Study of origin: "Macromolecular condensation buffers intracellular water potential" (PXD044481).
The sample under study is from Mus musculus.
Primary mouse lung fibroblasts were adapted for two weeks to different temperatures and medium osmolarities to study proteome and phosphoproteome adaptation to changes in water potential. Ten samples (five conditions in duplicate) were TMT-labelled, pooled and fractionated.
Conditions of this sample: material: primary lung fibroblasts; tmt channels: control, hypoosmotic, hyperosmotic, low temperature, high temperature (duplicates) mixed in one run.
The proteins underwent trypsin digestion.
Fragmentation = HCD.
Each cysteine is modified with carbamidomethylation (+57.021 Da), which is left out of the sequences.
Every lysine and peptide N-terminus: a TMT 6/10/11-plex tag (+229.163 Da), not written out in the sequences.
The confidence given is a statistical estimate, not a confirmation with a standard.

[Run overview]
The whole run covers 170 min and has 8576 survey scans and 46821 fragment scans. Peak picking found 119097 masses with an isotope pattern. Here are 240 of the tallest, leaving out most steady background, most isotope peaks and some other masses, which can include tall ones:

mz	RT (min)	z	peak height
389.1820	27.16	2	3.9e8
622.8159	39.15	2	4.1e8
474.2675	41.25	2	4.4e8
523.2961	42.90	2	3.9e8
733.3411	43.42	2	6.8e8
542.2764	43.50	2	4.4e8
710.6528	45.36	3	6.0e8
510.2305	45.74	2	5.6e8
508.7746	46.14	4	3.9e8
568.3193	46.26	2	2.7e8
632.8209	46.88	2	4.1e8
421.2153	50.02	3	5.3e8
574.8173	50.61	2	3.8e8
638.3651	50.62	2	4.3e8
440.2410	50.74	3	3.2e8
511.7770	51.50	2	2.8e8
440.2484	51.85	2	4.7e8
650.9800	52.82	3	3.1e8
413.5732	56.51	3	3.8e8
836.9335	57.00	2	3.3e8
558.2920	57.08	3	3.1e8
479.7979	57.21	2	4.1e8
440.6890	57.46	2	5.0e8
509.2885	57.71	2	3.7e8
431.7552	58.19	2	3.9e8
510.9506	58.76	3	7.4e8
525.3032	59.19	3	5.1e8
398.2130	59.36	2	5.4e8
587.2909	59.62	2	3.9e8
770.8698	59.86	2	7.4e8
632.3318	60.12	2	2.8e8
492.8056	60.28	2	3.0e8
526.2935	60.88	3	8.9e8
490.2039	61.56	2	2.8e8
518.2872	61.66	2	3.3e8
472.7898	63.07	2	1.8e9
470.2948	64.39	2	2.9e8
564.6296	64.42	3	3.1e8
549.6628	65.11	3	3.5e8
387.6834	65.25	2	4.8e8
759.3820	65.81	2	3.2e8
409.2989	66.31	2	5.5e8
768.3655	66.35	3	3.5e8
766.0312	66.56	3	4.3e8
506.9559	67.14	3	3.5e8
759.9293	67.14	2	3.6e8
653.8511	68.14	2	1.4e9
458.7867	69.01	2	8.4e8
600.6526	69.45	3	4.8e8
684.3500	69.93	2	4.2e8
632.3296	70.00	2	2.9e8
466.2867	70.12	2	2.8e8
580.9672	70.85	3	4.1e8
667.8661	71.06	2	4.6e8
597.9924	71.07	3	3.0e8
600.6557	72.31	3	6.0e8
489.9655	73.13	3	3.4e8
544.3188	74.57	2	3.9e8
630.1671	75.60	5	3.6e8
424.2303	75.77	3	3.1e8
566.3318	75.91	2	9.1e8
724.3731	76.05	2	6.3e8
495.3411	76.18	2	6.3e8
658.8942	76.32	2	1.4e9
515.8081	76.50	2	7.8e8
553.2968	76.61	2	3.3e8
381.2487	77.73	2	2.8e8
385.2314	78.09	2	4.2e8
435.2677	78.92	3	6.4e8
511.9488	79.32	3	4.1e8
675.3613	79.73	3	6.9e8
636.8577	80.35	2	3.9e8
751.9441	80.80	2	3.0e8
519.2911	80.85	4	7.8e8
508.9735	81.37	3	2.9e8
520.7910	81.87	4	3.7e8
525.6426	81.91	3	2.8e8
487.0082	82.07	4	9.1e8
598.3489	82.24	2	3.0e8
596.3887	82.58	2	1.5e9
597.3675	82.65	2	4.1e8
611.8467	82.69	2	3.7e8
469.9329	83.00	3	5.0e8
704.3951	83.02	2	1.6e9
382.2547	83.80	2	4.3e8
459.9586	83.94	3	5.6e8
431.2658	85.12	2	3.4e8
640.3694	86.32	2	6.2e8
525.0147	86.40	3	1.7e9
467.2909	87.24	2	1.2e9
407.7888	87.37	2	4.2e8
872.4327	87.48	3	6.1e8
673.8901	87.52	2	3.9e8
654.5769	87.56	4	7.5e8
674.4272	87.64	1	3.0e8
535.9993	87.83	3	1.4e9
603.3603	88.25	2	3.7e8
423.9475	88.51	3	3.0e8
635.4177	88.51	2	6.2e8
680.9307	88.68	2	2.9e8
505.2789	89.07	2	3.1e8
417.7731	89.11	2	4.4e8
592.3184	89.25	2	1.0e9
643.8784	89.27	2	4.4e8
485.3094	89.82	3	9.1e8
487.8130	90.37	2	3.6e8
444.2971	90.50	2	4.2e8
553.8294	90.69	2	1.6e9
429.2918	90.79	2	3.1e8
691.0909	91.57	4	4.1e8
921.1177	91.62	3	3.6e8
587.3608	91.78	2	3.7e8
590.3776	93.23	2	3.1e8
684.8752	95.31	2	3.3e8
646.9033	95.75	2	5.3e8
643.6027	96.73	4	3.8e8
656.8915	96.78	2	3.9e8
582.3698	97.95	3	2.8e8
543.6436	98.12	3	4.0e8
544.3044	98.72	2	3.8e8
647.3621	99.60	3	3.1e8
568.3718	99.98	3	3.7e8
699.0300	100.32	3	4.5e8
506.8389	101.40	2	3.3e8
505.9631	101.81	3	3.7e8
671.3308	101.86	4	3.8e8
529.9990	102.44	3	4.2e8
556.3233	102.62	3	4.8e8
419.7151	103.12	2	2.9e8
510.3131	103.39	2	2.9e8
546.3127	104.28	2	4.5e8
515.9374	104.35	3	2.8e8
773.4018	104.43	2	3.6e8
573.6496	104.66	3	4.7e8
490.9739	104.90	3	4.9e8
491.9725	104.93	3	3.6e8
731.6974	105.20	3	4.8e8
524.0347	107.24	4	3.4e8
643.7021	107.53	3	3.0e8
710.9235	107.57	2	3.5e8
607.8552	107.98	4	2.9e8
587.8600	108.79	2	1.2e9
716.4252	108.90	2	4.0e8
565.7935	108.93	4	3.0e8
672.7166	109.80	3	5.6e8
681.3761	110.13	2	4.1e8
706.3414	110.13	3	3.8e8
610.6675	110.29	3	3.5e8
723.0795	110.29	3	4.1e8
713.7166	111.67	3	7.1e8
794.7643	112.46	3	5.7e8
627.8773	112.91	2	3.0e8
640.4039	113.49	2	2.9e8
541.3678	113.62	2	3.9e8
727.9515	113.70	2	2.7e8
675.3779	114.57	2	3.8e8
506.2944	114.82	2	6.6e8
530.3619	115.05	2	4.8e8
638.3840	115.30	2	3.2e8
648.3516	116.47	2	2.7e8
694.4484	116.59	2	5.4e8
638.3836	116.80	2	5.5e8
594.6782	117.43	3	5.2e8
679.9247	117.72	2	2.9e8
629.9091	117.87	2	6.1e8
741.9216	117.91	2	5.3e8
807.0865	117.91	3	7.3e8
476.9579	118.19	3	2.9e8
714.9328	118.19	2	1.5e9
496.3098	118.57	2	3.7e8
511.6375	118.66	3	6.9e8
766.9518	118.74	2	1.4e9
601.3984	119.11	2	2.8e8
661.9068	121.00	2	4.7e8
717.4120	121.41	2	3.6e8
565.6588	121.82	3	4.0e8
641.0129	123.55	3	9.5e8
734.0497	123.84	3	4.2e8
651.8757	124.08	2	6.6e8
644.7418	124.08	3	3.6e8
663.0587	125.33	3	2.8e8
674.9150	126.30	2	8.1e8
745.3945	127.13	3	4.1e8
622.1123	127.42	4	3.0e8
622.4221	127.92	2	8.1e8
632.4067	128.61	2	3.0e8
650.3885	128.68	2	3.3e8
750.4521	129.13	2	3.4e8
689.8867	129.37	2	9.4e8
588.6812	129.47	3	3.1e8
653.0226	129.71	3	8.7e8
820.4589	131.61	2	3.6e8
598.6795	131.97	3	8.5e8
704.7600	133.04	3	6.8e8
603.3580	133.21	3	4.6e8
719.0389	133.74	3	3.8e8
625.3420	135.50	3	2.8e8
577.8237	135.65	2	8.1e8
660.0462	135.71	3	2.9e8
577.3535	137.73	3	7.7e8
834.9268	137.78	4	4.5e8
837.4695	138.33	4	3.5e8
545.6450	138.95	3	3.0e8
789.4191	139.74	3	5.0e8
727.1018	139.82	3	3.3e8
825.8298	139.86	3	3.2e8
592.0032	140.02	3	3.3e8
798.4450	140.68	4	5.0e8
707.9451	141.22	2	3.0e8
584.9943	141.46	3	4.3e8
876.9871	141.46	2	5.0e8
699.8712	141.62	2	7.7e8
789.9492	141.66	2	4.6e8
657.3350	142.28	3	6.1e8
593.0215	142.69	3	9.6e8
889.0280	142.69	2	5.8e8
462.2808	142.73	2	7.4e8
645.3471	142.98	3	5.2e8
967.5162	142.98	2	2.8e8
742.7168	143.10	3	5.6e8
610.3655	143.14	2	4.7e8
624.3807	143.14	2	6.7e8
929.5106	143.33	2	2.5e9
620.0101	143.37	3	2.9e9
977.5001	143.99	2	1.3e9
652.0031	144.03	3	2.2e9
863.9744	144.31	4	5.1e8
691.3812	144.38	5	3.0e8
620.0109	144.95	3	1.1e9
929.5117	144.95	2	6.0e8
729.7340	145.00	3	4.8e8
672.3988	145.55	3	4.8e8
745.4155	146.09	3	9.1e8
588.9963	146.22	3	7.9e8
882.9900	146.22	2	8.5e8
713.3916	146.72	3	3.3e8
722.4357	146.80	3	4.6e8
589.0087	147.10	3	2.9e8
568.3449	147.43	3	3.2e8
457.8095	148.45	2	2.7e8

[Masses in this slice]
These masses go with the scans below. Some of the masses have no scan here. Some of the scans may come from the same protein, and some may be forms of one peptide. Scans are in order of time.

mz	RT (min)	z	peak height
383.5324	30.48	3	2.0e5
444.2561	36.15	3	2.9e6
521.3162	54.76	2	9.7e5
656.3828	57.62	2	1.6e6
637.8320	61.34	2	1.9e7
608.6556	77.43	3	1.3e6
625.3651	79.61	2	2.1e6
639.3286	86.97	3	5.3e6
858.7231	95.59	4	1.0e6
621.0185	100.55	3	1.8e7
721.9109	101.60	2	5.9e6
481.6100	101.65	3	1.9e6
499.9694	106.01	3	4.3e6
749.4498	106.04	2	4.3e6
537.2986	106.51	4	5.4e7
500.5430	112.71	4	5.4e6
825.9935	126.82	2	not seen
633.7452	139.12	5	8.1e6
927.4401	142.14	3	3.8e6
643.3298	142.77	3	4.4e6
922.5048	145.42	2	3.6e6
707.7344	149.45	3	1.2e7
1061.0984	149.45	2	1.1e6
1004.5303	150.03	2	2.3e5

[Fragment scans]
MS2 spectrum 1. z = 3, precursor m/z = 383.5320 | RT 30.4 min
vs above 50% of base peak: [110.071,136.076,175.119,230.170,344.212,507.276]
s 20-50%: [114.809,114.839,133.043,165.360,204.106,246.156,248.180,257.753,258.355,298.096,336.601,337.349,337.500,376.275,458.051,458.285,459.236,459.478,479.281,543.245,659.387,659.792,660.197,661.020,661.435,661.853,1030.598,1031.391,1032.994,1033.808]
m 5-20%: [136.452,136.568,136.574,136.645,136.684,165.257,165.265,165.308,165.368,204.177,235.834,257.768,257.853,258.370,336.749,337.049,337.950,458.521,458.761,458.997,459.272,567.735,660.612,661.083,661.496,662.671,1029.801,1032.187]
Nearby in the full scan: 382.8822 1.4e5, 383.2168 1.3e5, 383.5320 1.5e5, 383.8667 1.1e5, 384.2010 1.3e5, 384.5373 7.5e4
Proposed peptide: NYVCHAR
P(correct): 95%
Marked peaks: 110.071 = imm(H), 133.043 = imm(C(cam)), 136.076 = imm(Y), 175.119 = y1, 230.170 = whole tag, 246.156 = y2, 344.212 = b1, 479.281 = a2, 507.276 = b2, 543.245 = y4

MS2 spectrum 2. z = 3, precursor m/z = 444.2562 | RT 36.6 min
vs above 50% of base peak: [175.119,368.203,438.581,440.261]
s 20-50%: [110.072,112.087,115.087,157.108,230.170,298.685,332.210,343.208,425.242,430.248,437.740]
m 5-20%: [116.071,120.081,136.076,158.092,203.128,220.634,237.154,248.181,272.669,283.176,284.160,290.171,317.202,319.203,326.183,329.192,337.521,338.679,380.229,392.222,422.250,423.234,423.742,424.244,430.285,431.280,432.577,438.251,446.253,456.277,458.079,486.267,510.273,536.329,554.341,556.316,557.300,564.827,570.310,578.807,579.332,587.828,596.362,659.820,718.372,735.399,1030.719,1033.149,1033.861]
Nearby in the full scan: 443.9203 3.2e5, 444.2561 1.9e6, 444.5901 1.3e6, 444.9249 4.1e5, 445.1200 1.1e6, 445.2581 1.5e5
Proposed peptide: SRFDRPPAR
P(correct): 99%
Marked peaks: 112.087 = imm(R-NH3), 120.081 = imm(F), 157.108 = y1-H2O, 158.092 = y1-NH3, 175.119 = y1, 220.634 = y4^2, 230.170 = whole tag, 237.154 = b2^2, 290.171 = y5-NH3^2, 298.685 = y5^2, 317.202 = b1, 326.183 = y3-NH3, 343.208 = y3, 368.203 = b4^2, 422.250 = y4-H2O, 423.234 = y4-NH3, 437.740 = b5-NH3^2, 438.251 = precursor-H2O^3, 438.581 = precursor-NH3^3, 440.261 = y4, 446.253 = b5^2, 456.277 = b2-NH3, 486.267 = b6-NH3^2, 570.310 = b8-NH3^2, 579.332 = y5-NH3, 596.362 = y5, 718.372 = b4-NH3, 735.399 = b4

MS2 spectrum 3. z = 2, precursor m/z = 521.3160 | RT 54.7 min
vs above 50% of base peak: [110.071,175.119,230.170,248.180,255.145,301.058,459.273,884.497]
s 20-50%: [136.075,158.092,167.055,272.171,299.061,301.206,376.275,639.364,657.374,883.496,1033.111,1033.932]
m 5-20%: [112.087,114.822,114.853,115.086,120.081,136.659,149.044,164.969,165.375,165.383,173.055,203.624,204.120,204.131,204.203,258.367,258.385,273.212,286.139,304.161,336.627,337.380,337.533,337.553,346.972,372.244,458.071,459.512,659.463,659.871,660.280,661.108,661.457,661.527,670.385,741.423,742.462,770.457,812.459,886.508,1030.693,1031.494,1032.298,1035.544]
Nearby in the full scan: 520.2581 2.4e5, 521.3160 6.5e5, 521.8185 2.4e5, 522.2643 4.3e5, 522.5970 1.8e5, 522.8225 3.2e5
Proposed peptide: AASPTLPR
P(correct): 99%
Marked peaks: 112.087 = imm(R-NH3), 158.092 = y1-NH3, 175.119 = y1, 230.170 = whole tag, 255.145 = y2-NH3, 272.171 = y2, 273.212 = a1, 286.139 = internal-SPT, 301.206 = b1, 372.244 = b2, 459.273 = b3, 639.364 = b5-H2O, 657.374 = b5, 670.385 = y6, 741.423 = y7, 742.462 = a6, 770.457 = b6

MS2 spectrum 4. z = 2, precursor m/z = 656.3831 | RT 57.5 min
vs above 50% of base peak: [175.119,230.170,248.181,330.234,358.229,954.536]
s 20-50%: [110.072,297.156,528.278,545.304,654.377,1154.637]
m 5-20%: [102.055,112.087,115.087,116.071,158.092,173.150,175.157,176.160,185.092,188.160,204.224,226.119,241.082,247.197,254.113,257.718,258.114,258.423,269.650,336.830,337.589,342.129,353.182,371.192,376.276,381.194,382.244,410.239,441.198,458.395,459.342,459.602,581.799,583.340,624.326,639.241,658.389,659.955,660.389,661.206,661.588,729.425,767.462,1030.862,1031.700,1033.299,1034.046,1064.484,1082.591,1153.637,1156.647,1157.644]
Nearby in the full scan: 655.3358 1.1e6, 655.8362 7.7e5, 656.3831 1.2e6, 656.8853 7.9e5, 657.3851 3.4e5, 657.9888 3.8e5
Proposed peptide: QPQAIPSSVR
P(correct): 99%
Marked peaks: 112.087 = imm(R-NH3), 158.092 = y1-NH3, 175.119 = y1, 185.092 = internal-PS, 226.119 = internal-PQ, 230.170 = whole tag, 297.156 = internal-PQA, 330.234 = a1, 358.229 = b1, 371.192 = internal-PSSV, 410.239 = internal-PQAI, 528.278 = y5-NH3, 545.304 = y5, 583.340 = b3, 654.377 = b4, 658.389 = y6, 729.425 = y7, 767.462 = b5, 954.536 = y9

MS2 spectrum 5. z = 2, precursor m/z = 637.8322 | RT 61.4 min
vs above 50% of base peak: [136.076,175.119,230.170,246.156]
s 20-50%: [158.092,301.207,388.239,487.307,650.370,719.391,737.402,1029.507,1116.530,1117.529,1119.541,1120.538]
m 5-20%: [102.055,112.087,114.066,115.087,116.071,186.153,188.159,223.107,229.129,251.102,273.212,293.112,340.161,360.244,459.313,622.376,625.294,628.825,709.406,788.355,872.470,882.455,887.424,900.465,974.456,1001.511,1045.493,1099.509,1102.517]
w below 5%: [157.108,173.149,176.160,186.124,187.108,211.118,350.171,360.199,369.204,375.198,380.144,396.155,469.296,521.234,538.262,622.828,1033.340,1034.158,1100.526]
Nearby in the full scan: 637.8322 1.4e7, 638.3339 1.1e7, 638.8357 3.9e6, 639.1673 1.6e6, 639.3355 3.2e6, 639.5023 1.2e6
Proposed peptide: ASVYSYEAR
P(correct): 99%
Marked peaks: 102.055 = imm(E), 112.087 = imm(R-NH3), 136.076 = imm(Y), 157.108 = y1-H2O, 158.092 = y1-NH3, 175.119 = y1, 187.108 = internal-SV, 223.107 = internal-YS-CO, 229.129 = y2-NH3, 230.170 = whole tag, 246.156 = y2, 251.102 = internal-YS, 273.212 = a1, 293.112 = internal-YE, 301.207 = b1, 350.171 = internal-SVY, 360.244 = a2, 375.198 = y3, 380.144 = internal-SYE, 388.239 = b2, 459.313 = a3, 469.296 = b3-H2O, 487.307 = b3, 521.234 = y4-NH3, 538.262 = y4, 622.376 = a4, 625.294 = y5, 628.825 = precursor-H2O^2, 650.370 = b4, 709.406 = a5, 719.391 = b5-H2O, 737.402 = b5, 788.355 = y6, 872.470 = a6, 882.455 = b6-H2O, 887.424 = y7, 900.465 = b6, 974.456 = y8, 1001.511 = a7, 1029.507 = b7

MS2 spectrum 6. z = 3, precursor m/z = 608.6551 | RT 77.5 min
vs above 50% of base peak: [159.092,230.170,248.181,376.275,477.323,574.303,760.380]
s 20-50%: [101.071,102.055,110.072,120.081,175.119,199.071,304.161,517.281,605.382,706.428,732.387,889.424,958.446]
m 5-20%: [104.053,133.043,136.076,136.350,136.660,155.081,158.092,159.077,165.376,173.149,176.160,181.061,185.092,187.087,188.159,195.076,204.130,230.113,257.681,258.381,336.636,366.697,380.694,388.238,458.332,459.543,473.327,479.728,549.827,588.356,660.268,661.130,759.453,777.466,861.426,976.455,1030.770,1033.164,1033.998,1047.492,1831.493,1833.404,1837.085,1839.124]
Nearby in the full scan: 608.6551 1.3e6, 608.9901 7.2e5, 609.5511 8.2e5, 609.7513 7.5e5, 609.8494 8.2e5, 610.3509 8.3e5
Proposed peptide: GTEGWESAATQTK
P(correct): 99%
Marked peaks: 101.071 = imm(Q), 102.055 = imm(E), 159.077 = internal-SA, 159.092 = imm(W), 230.113 = internal-TQ, 230.170 = whole tag, 376.275 = y1, 388.238 = b2, 477.323 = y2, 517.281 = b3, 574.303 = b4, 588.356 = y3-NH3, 605.382 = y3, 706.428 = y4, 732.387 = a5, 759.453 = y5-H2O, 760.380 = b5, 777.466 = y5, 861.426 = a6, 889.424 = b6, 958.446 = b7-H2O, 976.455 = b7, 1047.492 = b8

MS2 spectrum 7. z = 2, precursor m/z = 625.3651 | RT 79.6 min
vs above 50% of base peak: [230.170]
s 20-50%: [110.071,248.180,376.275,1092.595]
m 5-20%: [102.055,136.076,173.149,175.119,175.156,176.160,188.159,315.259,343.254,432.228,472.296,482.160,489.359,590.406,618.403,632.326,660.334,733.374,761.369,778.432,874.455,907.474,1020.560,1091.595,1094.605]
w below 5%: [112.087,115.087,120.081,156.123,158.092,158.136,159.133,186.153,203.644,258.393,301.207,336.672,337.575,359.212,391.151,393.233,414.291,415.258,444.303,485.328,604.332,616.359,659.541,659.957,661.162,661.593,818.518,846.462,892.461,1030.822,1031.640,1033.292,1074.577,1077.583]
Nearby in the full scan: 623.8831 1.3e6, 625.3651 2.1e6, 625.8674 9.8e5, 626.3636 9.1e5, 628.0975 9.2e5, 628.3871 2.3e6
Proposed peptide: EMAAELK
P(correct): 45%
Next best: EMAAEIK (confidence 45%)
Marked peaks for the leading candidate: 102.055 = imm(E), 230.170 = whole tag, 359.212 = b1, 376.275 = y1, 489.359 = y2, 604.332 = a4, 616.359 = precursor-H2O^2, 618.403 = y3, 632.326 = b4, 733.374 = a5, 761.369 = b5, 846.462 = a6, 874.455 = b6

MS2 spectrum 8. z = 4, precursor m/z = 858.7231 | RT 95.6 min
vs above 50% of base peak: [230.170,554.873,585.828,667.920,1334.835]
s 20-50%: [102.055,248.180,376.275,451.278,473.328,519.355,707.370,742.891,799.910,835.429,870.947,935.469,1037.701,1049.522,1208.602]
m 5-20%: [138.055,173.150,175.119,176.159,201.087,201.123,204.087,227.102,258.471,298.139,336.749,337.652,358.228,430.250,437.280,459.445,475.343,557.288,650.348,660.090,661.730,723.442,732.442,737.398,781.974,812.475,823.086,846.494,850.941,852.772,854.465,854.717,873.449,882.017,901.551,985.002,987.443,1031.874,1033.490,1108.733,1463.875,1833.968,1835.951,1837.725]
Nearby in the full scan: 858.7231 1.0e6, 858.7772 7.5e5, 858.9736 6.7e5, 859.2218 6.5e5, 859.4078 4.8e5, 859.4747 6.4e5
Proposed peptide: AENKPGDENANAAEVEPEAPLVVRPK
P(correct): 99%
Marked peaks: 102.055 = imm(E), 201.087 = internal-AE, 227.102 = internal-EP, 230.170 = whole tag, 298.139 = internal-PEA, 376.275 = y1, 430.250 = b2, 451.278 = b4^2, 473.328 = y2, 519.355 = y7^2, 554.873 = y8^2, 585.828 = b7^2, 650.348 = b8^2, 667.920 = y10^2, 707.370 = b9^2, 723.442 = y11-H2O^2, 732.442 = y11^2, 742.891 = b10^2, 781.974 = y12^2, 799.910 = b11^2, 835.429 = b12^2, 846.494 = y13^2, 854.465 = precursor-NH3^4, 854.717 = precursor-NH3^4 13C, 870.947 = b13^2, 882.017 = y14^2, 901.551 = b4, 935.469 = b14^2, 985.002 = b15^2, 1037.701 = y7, 1049.522 = b16^2, 1108.733 = y8, 1334.835 = y10, 1463.875 = y11

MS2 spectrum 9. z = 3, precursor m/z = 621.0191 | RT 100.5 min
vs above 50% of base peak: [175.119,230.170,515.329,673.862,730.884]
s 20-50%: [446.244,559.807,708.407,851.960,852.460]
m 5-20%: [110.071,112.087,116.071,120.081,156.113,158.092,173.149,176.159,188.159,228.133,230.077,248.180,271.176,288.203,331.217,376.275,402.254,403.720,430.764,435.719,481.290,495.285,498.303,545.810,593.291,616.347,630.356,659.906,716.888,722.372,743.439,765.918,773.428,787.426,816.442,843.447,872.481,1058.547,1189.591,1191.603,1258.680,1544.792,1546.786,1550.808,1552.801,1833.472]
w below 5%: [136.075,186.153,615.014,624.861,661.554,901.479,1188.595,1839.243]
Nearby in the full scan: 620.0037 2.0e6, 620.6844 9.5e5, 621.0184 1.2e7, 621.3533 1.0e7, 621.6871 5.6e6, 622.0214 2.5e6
Proposed peptide: TDKGEELDNLIR
P(correct): 99%
Marked peaks: 112.087 = imm(R-NH3), 158.092 = y1-NH3, 175.119 = y1, 228.133 = internal-NL, 230.077 = internal-DN, 230.170 = whole tag, 271.176 = y2-NH3, 288.203 = y2, 331.217 = b1, 402.254 = b3^2, 430.764 = b4^2, 446.244 = b2, 495.285 = b5^2, 498.303 = y4-NH3, 515.329 = y4, 559.807 = b6^2, 615.014 = precursor-H2O^3, 616.347 = b7^2, 630.356 = y5, 673.862 = b8^2, 708.407 = y10^2, 722.372 = b9-NH3^2, 730.884 = b9^2, 743.439 = y6, 765.918 = y11^2, 787.426 = b10^2, 872.481 = y7, 1058.547 = y9

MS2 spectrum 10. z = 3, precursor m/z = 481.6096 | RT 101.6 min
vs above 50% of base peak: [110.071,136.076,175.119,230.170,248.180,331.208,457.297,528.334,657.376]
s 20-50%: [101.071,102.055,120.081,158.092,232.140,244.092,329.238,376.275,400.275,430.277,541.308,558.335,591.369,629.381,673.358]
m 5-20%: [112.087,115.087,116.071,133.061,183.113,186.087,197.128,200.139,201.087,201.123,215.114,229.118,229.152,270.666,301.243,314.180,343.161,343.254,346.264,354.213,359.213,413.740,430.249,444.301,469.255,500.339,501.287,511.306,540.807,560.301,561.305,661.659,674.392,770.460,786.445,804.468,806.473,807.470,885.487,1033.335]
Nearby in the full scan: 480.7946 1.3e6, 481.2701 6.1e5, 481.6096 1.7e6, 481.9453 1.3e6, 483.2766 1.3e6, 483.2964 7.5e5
Proposed peptide: VQAELDQVVGR
P(correct): 99%
Marked peaks: 101.071 = imm(Q), 102.055 = imm(E), 112.087 = imm(R-NH3), 158.092 = y1-NH3, 175.119 = y1, 201.087 = internal-AE, 201.123 = internal-LD-CO, 215.114 = y2-NH3, 229.118 = internal-LD, 230.170 = whole tag, 232.140 = y2, 244.092 = internal-DQ, 301.243 = a1, 314.180 = y3-NH3, 329.238 = b1, 331.208 = y3, 343.161 = internal-DQV, 430.277 = y4, 457.297 = b2, 500.339 = a3, 511.306 = b3-NH3, 528.334 = b3, 541.308 = y5-NH3, 558.335 = y5, 629.381 = a4, 657.376 = b4, 673.358 = y6, 770.460 = b5, 786.445 = y7, 885.487 = b6

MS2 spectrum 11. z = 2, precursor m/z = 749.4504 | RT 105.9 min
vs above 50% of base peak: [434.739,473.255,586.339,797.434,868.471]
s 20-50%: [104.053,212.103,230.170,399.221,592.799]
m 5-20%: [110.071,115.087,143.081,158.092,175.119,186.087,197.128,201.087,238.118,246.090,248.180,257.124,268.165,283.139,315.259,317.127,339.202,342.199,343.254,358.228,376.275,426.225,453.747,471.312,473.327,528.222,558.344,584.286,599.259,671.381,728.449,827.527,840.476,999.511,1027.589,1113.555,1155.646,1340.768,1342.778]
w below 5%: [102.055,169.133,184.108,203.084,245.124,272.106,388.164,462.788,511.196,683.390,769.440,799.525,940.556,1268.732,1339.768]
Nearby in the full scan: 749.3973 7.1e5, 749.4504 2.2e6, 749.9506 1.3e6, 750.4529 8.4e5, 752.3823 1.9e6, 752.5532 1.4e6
Proposed peptide: LQSLGVPVAAASR
P(correct): 90%
Marked peaks: 158.092 = y1-NH3, 175.119 = y1, 230.170 = whole tag, 245.124 = y2-NH3, 315.259 = a1, 343.254 = b1, 471.312 = b2, 558.344 = b3, 671.381 = y7, 728.449 = b5, 940.556 = y10, 1027.589 = y11, 1155.646 = y12

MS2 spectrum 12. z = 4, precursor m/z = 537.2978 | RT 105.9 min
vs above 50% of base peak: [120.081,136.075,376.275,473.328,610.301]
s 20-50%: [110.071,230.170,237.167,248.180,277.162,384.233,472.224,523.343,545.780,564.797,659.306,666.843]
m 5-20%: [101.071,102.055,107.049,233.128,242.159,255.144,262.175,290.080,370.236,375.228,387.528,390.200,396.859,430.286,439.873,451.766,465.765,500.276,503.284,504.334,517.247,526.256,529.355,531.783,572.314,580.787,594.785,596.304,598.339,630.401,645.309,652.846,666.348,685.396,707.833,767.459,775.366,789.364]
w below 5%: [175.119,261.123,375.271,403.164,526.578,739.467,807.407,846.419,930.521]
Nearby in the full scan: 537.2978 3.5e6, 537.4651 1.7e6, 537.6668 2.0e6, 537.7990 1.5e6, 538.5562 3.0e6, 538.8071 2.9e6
Proposed peptide: SLVTHYCELVGANPK
P(correct): 99%
Marked peaks: 102.055 = imm(E), 110.071 = imm(H), 136.075 = imm(Y), 230.170 = whole tag, 237.167 = y2^2, 290.080 = internal-CE, 375.228 = b5-H2O^2, 376.275 = y1, 384.233 = b5^2, 403.164 = internal-CEL, 430.286 = b2, 465.765 = b6^2, 473.328 = y2, 529.355 = b3, 545.780 = b7^2, 610.301 = b8^2, 630.401 = b4, 666.843 = b9^2, 739.467 = a5, 767.459 = b5, 930.521 = b6

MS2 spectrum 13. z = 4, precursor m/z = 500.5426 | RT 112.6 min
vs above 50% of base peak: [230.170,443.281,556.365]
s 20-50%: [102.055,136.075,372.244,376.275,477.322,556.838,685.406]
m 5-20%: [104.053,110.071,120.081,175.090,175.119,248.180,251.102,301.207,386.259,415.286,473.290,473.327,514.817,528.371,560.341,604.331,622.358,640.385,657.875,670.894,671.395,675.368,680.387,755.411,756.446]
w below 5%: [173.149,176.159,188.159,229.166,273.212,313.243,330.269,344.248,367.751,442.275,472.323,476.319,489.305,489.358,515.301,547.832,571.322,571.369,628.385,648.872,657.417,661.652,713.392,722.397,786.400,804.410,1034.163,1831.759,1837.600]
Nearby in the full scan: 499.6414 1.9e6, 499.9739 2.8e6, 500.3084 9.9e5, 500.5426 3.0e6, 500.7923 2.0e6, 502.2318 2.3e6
Proposed peptide: AAALEAMKDYTK
P(correct): 99%
Marked peaks: 102.055 = imm(E), 104.053 = imm(M), 136.075 = imm(Y), 230.170 = whole tag, 273.212 = a1, 301.207 = b1, 344.248 = a2, 372.244 = b2, 376.275 = y1, 415.286 = a3, 443.281 = b3, 473.290 = internal-KD, 477.322 = y2, 489.305 = internal-MK, 528.371 = a4, 547.832 = y5-H2O^2, 556.365 = b4, 556.838 = y5^2, 560.341 = internal-AMK, 604.331 = internal-MKD, 622.358 = y6^2, 640.385 = y3, 648.872 = y7-H2O^2, 657.875 = y7^2, 675.368 = internal-AMKD, 680.387 = b9^2, 685.406 = b5, 713.392 = y8-H2O^2, 722.397 = y8^2, 755.411 = y4, 756.446 = b6

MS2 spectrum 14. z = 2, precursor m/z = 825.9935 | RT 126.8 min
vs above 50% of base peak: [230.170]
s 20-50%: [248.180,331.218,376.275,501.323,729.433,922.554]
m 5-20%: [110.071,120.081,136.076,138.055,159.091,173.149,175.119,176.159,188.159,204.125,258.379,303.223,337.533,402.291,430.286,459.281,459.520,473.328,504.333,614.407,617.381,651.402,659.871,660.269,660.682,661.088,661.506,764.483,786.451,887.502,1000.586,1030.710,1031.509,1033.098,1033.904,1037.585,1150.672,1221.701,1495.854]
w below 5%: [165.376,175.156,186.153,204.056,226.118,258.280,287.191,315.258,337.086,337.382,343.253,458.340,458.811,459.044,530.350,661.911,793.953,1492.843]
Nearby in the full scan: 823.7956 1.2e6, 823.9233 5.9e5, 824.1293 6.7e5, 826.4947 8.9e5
Proposed peptide: TVALDGTLFQK
P(correct): 99%
Marked peaks: 120.081 = imm(F), 230.170 = whole tag, 303.223 = a1, 331.218 = b1, 376.275 = y1, 402.291 = a2, 430.286 = b2, 473.328 = a3, 501.323 = b3, 504.333 = y2, 614.407 = b4, 651.402 = y3, 729.433 = b5, 764.483 = y4, 786.451 = b6, 887.502 = b7, 922.554 = y6, 1000.586 = b8, 1037.585 = y7, 1150.672 = y8, 1221.701 = y9

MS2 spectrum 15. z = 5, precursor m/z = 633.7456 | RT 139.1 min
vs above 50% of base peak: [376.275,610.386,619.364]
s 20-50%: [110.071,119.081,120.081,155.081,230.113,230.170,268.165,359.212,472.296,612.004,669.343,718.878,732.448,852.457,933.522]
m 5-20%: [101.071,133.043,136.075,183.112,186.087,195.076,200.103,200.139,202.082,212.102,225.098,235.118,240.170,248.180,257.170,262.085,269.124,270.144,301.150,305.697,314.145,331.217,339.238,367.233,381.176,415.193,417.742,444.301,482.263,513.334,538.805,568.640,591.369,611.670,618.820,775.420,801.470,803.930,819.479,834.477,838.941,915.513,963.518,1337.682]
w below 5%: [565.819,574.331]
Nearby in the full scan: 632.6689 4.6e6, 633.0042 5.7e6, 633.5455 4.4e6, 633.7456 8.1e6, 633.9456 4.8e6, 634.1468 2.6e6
Proposed peptide: EIFISNITQANPGIVTCLESHPHK selected as M+1
P(correct): 98%
Marked peaks: 101.071 = imm(Q), 110.071 = imm(H), 120.081 = imm(F), 133.043 = imm(C(cam)), 155.081 = internal-PG, 186.087 = internal-AN, 200.103 = internal-QA, 202.082 = internal-SN, 212.102 = internal-NP, 225.098 = internal-SH, 230.113 = internal-TQ, 230.170 = whole tag, 235.118 = internal-HP, 257.170 = y2^2, 262.085 = internal-TC, 268.165 = internal-PGI, 269.124 = internal-NPG, 301.150 = internal-TQA, 305.697 = y3^2, 314.145 = internal-QAN, 331.217 = a1, 359.212 = b1, 367.233 = internal-PGIV, 376.275 = y1, 415.193 = internal-TQAN, 417.742 = y5^2, 444.301 = a2, 472.296 = b2, 482.263 = y6^2, 513.334 = y2, 538.805 = y7^2, 568.640 = y13^3, 591.369 = a3, 610.386 = y3, 618.820 = y8^2, 619.364 = b3, 669.343 = y9^2, 718.878 = y10^2, 732.448 = b4, 775.420 = y11^2, 801.470 = b5-H2O, 803.930 = y12^2, 819.479 = b5, 834.477 = y5, 852.457 = y13^2, 915.513 = b6-H2O, 933.522 = b6, 963.518 = y6, 1337.682 = y9

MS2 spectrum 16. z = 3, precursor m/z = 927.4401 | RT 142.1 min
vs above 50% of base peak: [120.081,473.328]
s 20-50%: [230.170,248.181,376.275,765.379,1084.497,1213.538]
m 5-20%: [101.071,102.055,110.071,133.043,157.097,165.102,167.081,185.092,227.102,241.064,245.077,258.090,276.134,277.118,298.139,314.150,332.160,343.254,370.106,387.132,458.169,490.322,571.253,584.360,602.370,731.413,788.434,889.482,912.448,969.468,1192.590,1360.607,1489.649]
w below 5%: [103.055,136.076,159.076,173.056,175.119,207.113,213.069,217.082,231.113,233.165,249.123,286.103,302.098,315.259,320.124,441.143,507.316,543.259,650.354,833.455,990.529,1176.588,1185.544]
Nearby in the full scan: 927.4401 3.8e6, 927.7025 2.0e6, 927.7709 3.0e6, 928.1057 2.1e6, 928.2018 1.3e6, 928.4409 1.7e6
Proposed peptide: LFCDFGDEFEVSDTTGEEPK
P(correct): 99%
Marked peaks: 102.055 = imm(E), 120.081 = imm(F), 133.043 = imm(C(cam)), 159.076 = internal-TG, 173.056 = internal-GD, 217.082 = internal-DT, 227.102 = internal-EP, 230.170 = whole tag, 245.077 = internal-DE, 249.123 = internal-EF-CO, 277.118 = internal-EF, 302.098 = internal-GDE, 315.259 = a1, 320.124 = internal-DFG, 343.254 = b1, 376.275 = y1, 473.328 = y2, 490.322 = b2, 584.360 = y3-H2O, 602.370 = y3, 650.354 = b3, 731.413 = y4, 765.379 = b4, 788.434 = y5, 889.482 = y6, 912.448 = b5, 969.468 = b6, 990.529 = y7, 1084.497 = b7, 1185.544 = a8, 1192.590 = y9, 1213.538 = b8, 1360.607 = b9, 1489.649 = b10

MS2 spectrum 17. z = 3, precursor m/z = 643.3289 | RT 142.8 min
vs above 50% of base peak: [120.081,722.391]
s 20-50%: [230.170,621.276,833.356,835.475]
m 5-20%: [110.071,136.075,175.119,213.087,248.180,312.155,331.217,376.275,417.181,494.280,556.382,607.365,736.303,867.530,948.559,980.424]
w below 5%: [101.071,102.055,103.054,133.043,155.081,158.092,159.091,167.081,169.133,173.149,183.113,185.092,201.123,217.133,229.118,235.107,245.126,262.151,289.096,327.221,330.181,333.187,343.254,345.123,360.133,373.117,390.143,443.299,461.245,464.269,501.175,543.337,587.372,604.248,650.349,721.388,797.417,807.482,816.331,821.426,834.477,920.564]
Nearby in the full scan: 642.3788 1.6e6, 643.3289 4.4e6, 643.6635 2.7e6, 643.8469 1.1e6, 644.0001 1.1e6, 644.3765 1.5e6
Proposed peptide: TYLDLIFPDCQASR
P(correct): 99%
Marked peaks: 101.071 = imm(Q), 120.081 = imm(F), 133.043 = imm(C(cam)), 136.075 = imm(Y), 158.092 = y1-NH3, 175.119 = y1, 185.092 = internal-PD-CO, 201.123 = internal-LD-CO, 213.087 = internal-PD, 229.118 = internal-LD, 230.170 = whole tag, 245.126 = y2-NH3, 262.151 = y2, 289.096 = internal-CQ, 331.217 = b1, 333.187 = y3, 360.133 = internal-CQA, 373.117 = internal-PDC, 417.181 = y7^2, 461.245 = y4, 494.280 = b2, 501.175 = internal-PDCQ, 604.248 = y5-NH3, 607.365 = b3, 621.276 = y5, 722.391 = b4, 736.303 = y6, 807.482 = a5, 816.331 = y7-NH3, 833.356 = y7, 835.475 = b5, 920.564 = a6, 948.559 = b6, 980.424 = y8

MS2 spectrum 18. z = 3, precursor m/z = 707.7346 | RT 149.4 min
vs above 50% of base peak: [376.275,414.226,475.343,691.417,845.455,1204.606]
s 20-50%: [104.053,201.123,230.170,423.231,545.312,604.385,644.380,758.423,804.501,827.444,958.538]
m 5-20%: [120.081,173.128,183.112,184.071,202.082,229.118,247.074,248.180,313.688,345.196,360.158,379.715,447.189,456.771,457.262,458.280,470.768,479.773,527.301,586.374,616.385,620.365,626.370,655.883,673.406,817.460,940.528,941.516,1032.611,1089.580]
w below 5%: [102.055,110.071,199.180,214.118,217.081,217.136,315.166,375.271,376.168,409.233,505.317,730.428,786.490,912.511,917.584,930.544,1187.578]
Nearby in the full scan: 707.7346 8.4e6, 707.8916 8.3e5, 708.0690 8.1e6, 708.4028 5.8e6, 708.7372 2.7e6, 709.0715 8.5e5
Proposed peptide: DLSVNSLMDILSEVK
P(correct): 99%
Marked peaks: 102.055 = imm(E), 104.053 = imm(M), 173.128 = internal-LS-CO, 183.112 = internal-LS-H2O, 184.071 = internal-NS-H2O, 201.123 = internal-LS, 202.082 = internal-NS, 214.118 = internal-VN, 217.081 = internal-SE, 229.118 = internal-DI, 230.170 = whole tag, 247.074 = internal-MD, 315.166 = internal-NSL, 345.196 = b1, 360.158 = internal-LMD, 376.275 = y1, 447.189 = internal-SLMD, 458.280 = b2, 475.343 = y2, 527.301 = b3-H2O, 545.312 = b3, 586.374 = y3-H2O, 604.385 = y3, 616.385 = a4, 626.370 = b4-H2O, 644.380 = b4, 673.406 = y4-H2O, 691.417 = y4, 730.428 = a5, 758.423 = b5, 786.490 = y5-H2O, 804.501 = y5, 817.460 = a6, 827.444 = b6-H2O, 845.455 = b6, 917.584 = y6, 930.544 = a7, 940.528 = b7-H2O, 941.516 = b7-NH3, 958.538 = b7, 1032.611 = y7, 1089.580 = b8, 1187.578 = b9-NH3, 1204.606 = b9

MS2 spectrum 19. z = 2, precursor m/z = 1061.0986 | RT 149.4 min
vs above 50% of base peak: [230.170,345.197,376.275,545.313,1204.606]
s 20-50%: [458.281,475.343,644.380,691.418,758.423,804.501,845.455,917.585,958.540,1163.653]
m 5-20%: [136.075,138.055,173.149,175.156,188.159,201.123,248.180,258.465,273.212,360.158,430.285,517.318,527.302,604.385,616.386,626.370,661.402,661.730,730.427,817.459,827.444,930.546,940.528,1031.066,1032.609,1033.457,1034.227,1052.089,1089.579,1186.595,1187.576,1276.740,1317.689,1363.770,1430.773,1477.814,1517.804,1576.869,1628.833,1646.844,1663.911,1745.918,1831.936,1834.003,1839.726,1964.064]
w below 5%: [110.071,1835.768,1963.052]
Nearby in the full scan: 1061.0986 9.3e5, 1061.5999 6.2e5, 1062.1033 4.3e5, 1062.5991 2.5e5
Same neutral mass as scan 18, in a different charge state and at about the same time. Shared peaks include scan 18's b9, y1, y2, y3, y4, y5, y6 and y7.
Proposed peptide: DLSVNSLMDILSEVK
P(correct): 99%
Marked peaks: 201.123 = internal-LS, 230.170 = whole tag, 345.197 = b1, 360.158 = internal-LMD, 376.275 = y1, 430.285 = a2, 458.281 = b2, 475.343 = y2, 517.318 = a3, 527.302 = b3-H2O, 545.313 = b3, 604.385 = y3, 616.386 = a4, 626.370 = b4-H2O, 644.380 = b4, 691.418 = y4, 730.427 = a5, 758.423 = b5, 804.501 = y5, 817.459 = a6, 827.444 = b6-H2O, 845.455 = b6, 917.585 = y6, 930.546 = a7, 940.528 = b7-H2O, 958.540 = b7, 1032.609 = y7, 1052.089 = precursor-H2O^2, 1089.579 = b8, 1163.653 = y8, 1186.595 = b9-H2O, 1187.576 = b9-NH3, 1204.606 = b9, 1276.740 = y9, 1317.689 = b10, 1363.770 = y10, 1430.773 = b11, 1477.814 = y11, 1517.804 = b12, 1576.869 = y12, 1628.833 = b13-H2O, 1646.844 = b13, 1663.911 = y13, 1745.918 = b14

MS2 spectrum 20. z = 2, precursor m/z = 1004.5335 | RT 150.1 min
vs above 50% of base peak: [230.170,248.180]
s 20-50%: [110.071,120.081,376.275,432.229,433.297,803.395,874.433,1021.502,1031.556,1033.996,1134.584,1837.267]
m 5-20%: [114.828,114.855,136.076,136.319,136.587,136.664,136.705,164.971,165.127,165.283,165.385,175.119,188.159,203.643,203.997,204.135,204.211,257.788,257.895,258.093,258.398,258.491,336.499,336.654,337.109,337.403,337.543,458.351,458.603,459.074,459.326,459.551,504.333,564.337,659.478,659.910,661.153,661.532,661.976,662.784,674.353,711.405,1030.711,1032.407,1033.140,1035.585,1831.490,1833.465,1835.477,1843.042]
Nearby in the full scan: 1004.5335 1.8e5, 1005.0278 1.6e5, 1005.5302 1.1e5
Proposed peptide: SDLEEAFLYFMGK
P(correct): 90%
Marked peaks: 120.081 = imm(F), 136.076 = imm(Y), 230.170 = whole tag, 376.275 = y1, 432.229 = b2, 433.297 = y2, 564.337 = y3, 674.353 = b4, 711.405 = y4, 803.395 = b5, 874.433 = b6, 1021.502 = b7, 1134.584 = b8

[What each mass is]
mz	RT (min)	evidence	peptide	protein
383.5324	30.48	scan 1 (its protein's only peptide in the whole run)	NYVCHAR	Il1rap (rests on one peptide)
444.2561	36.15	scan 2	SRFDRPPAR	Srsf7
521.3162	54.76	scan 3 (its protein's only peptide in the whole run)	AASPTLPR	Evpl (rests on one peptide)
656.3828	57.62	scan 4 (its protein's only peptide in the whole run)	QPQAIPSSVR	Hivep2 (rests on one peptide)
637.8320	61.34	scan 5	ASVYSYEAR	Scel
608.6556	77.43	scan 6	GTEGWESAATQTK	Tnrc6b
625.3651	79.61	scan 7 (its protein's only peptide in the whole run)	EMAAELK (I or L uncertain)	Aifm2 (or a close relative) (rests on one peptide)
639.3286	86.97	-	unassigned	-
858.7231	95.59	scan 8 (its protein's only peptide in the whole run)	AENKPGDENANAAEVEPEAPLVVRPK	Gprasp1 (rests on one peptide)
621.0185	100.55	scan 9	TDKGEELDNLIR	Scel
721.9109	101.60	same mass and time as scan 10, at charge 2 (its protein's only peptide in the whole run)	VQAELDQVVGR	Cyp1b1 (rests on one peptide)
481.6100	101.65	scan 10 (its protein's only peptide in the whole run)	VQAELDQVVGR	Cyp1b1 (rests on one peptide)
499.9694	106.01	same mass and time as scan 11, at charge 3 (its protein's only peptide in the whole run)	LQSLGVPVAAASR	Mdp1 (rests on one peptide)
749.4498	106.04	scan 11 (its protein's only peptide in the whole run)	LQSLGVPVAAASR	Mdp1 (rests on one peptide)
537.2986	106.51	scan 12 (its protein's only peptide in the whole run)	SLVTHYCELVGANPK	Scyl1 (rests on one peptide)
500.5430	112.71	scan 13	AAALEAMKDYTK	Stip1
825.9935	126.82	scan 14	TVALDGTLFQK	Smc1a
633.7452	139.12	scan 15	EIFISNITQANPGIVTCLESHPHK selected as M+1	Uba6
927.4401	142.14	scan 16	LFCDFGDEFEVSDTTGEEPK	Uba6
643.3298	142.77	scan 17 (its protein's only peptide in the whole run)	TYLDLIFPDCQASR	Tcn2 (rests on one peptide)
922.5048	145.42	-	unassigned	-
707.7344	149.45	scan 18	DLSVNSLMDILSEVK	Uba6
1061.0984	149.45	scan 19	DLSVNSLMDILSEVK	Uba6
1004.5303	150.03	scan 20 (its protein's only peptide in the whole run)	SDLEEAFLYFMGK	Adpgk (rests on one peptide)

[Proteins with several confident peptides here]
- Scans 5 and 9: 2 peptides of Sciellin (Scel, Q9EQG3). These scans cover residues 223-234 and 516-524 of its 652 residues.
- Scans 15, 16, 18 and 19: 3 peptides of Ubiquitin-like modifier-activating enzyme 6 (Uba6, Q8C7R4). These scans cover residues 195-238 and 777-791 of its 1053 residues.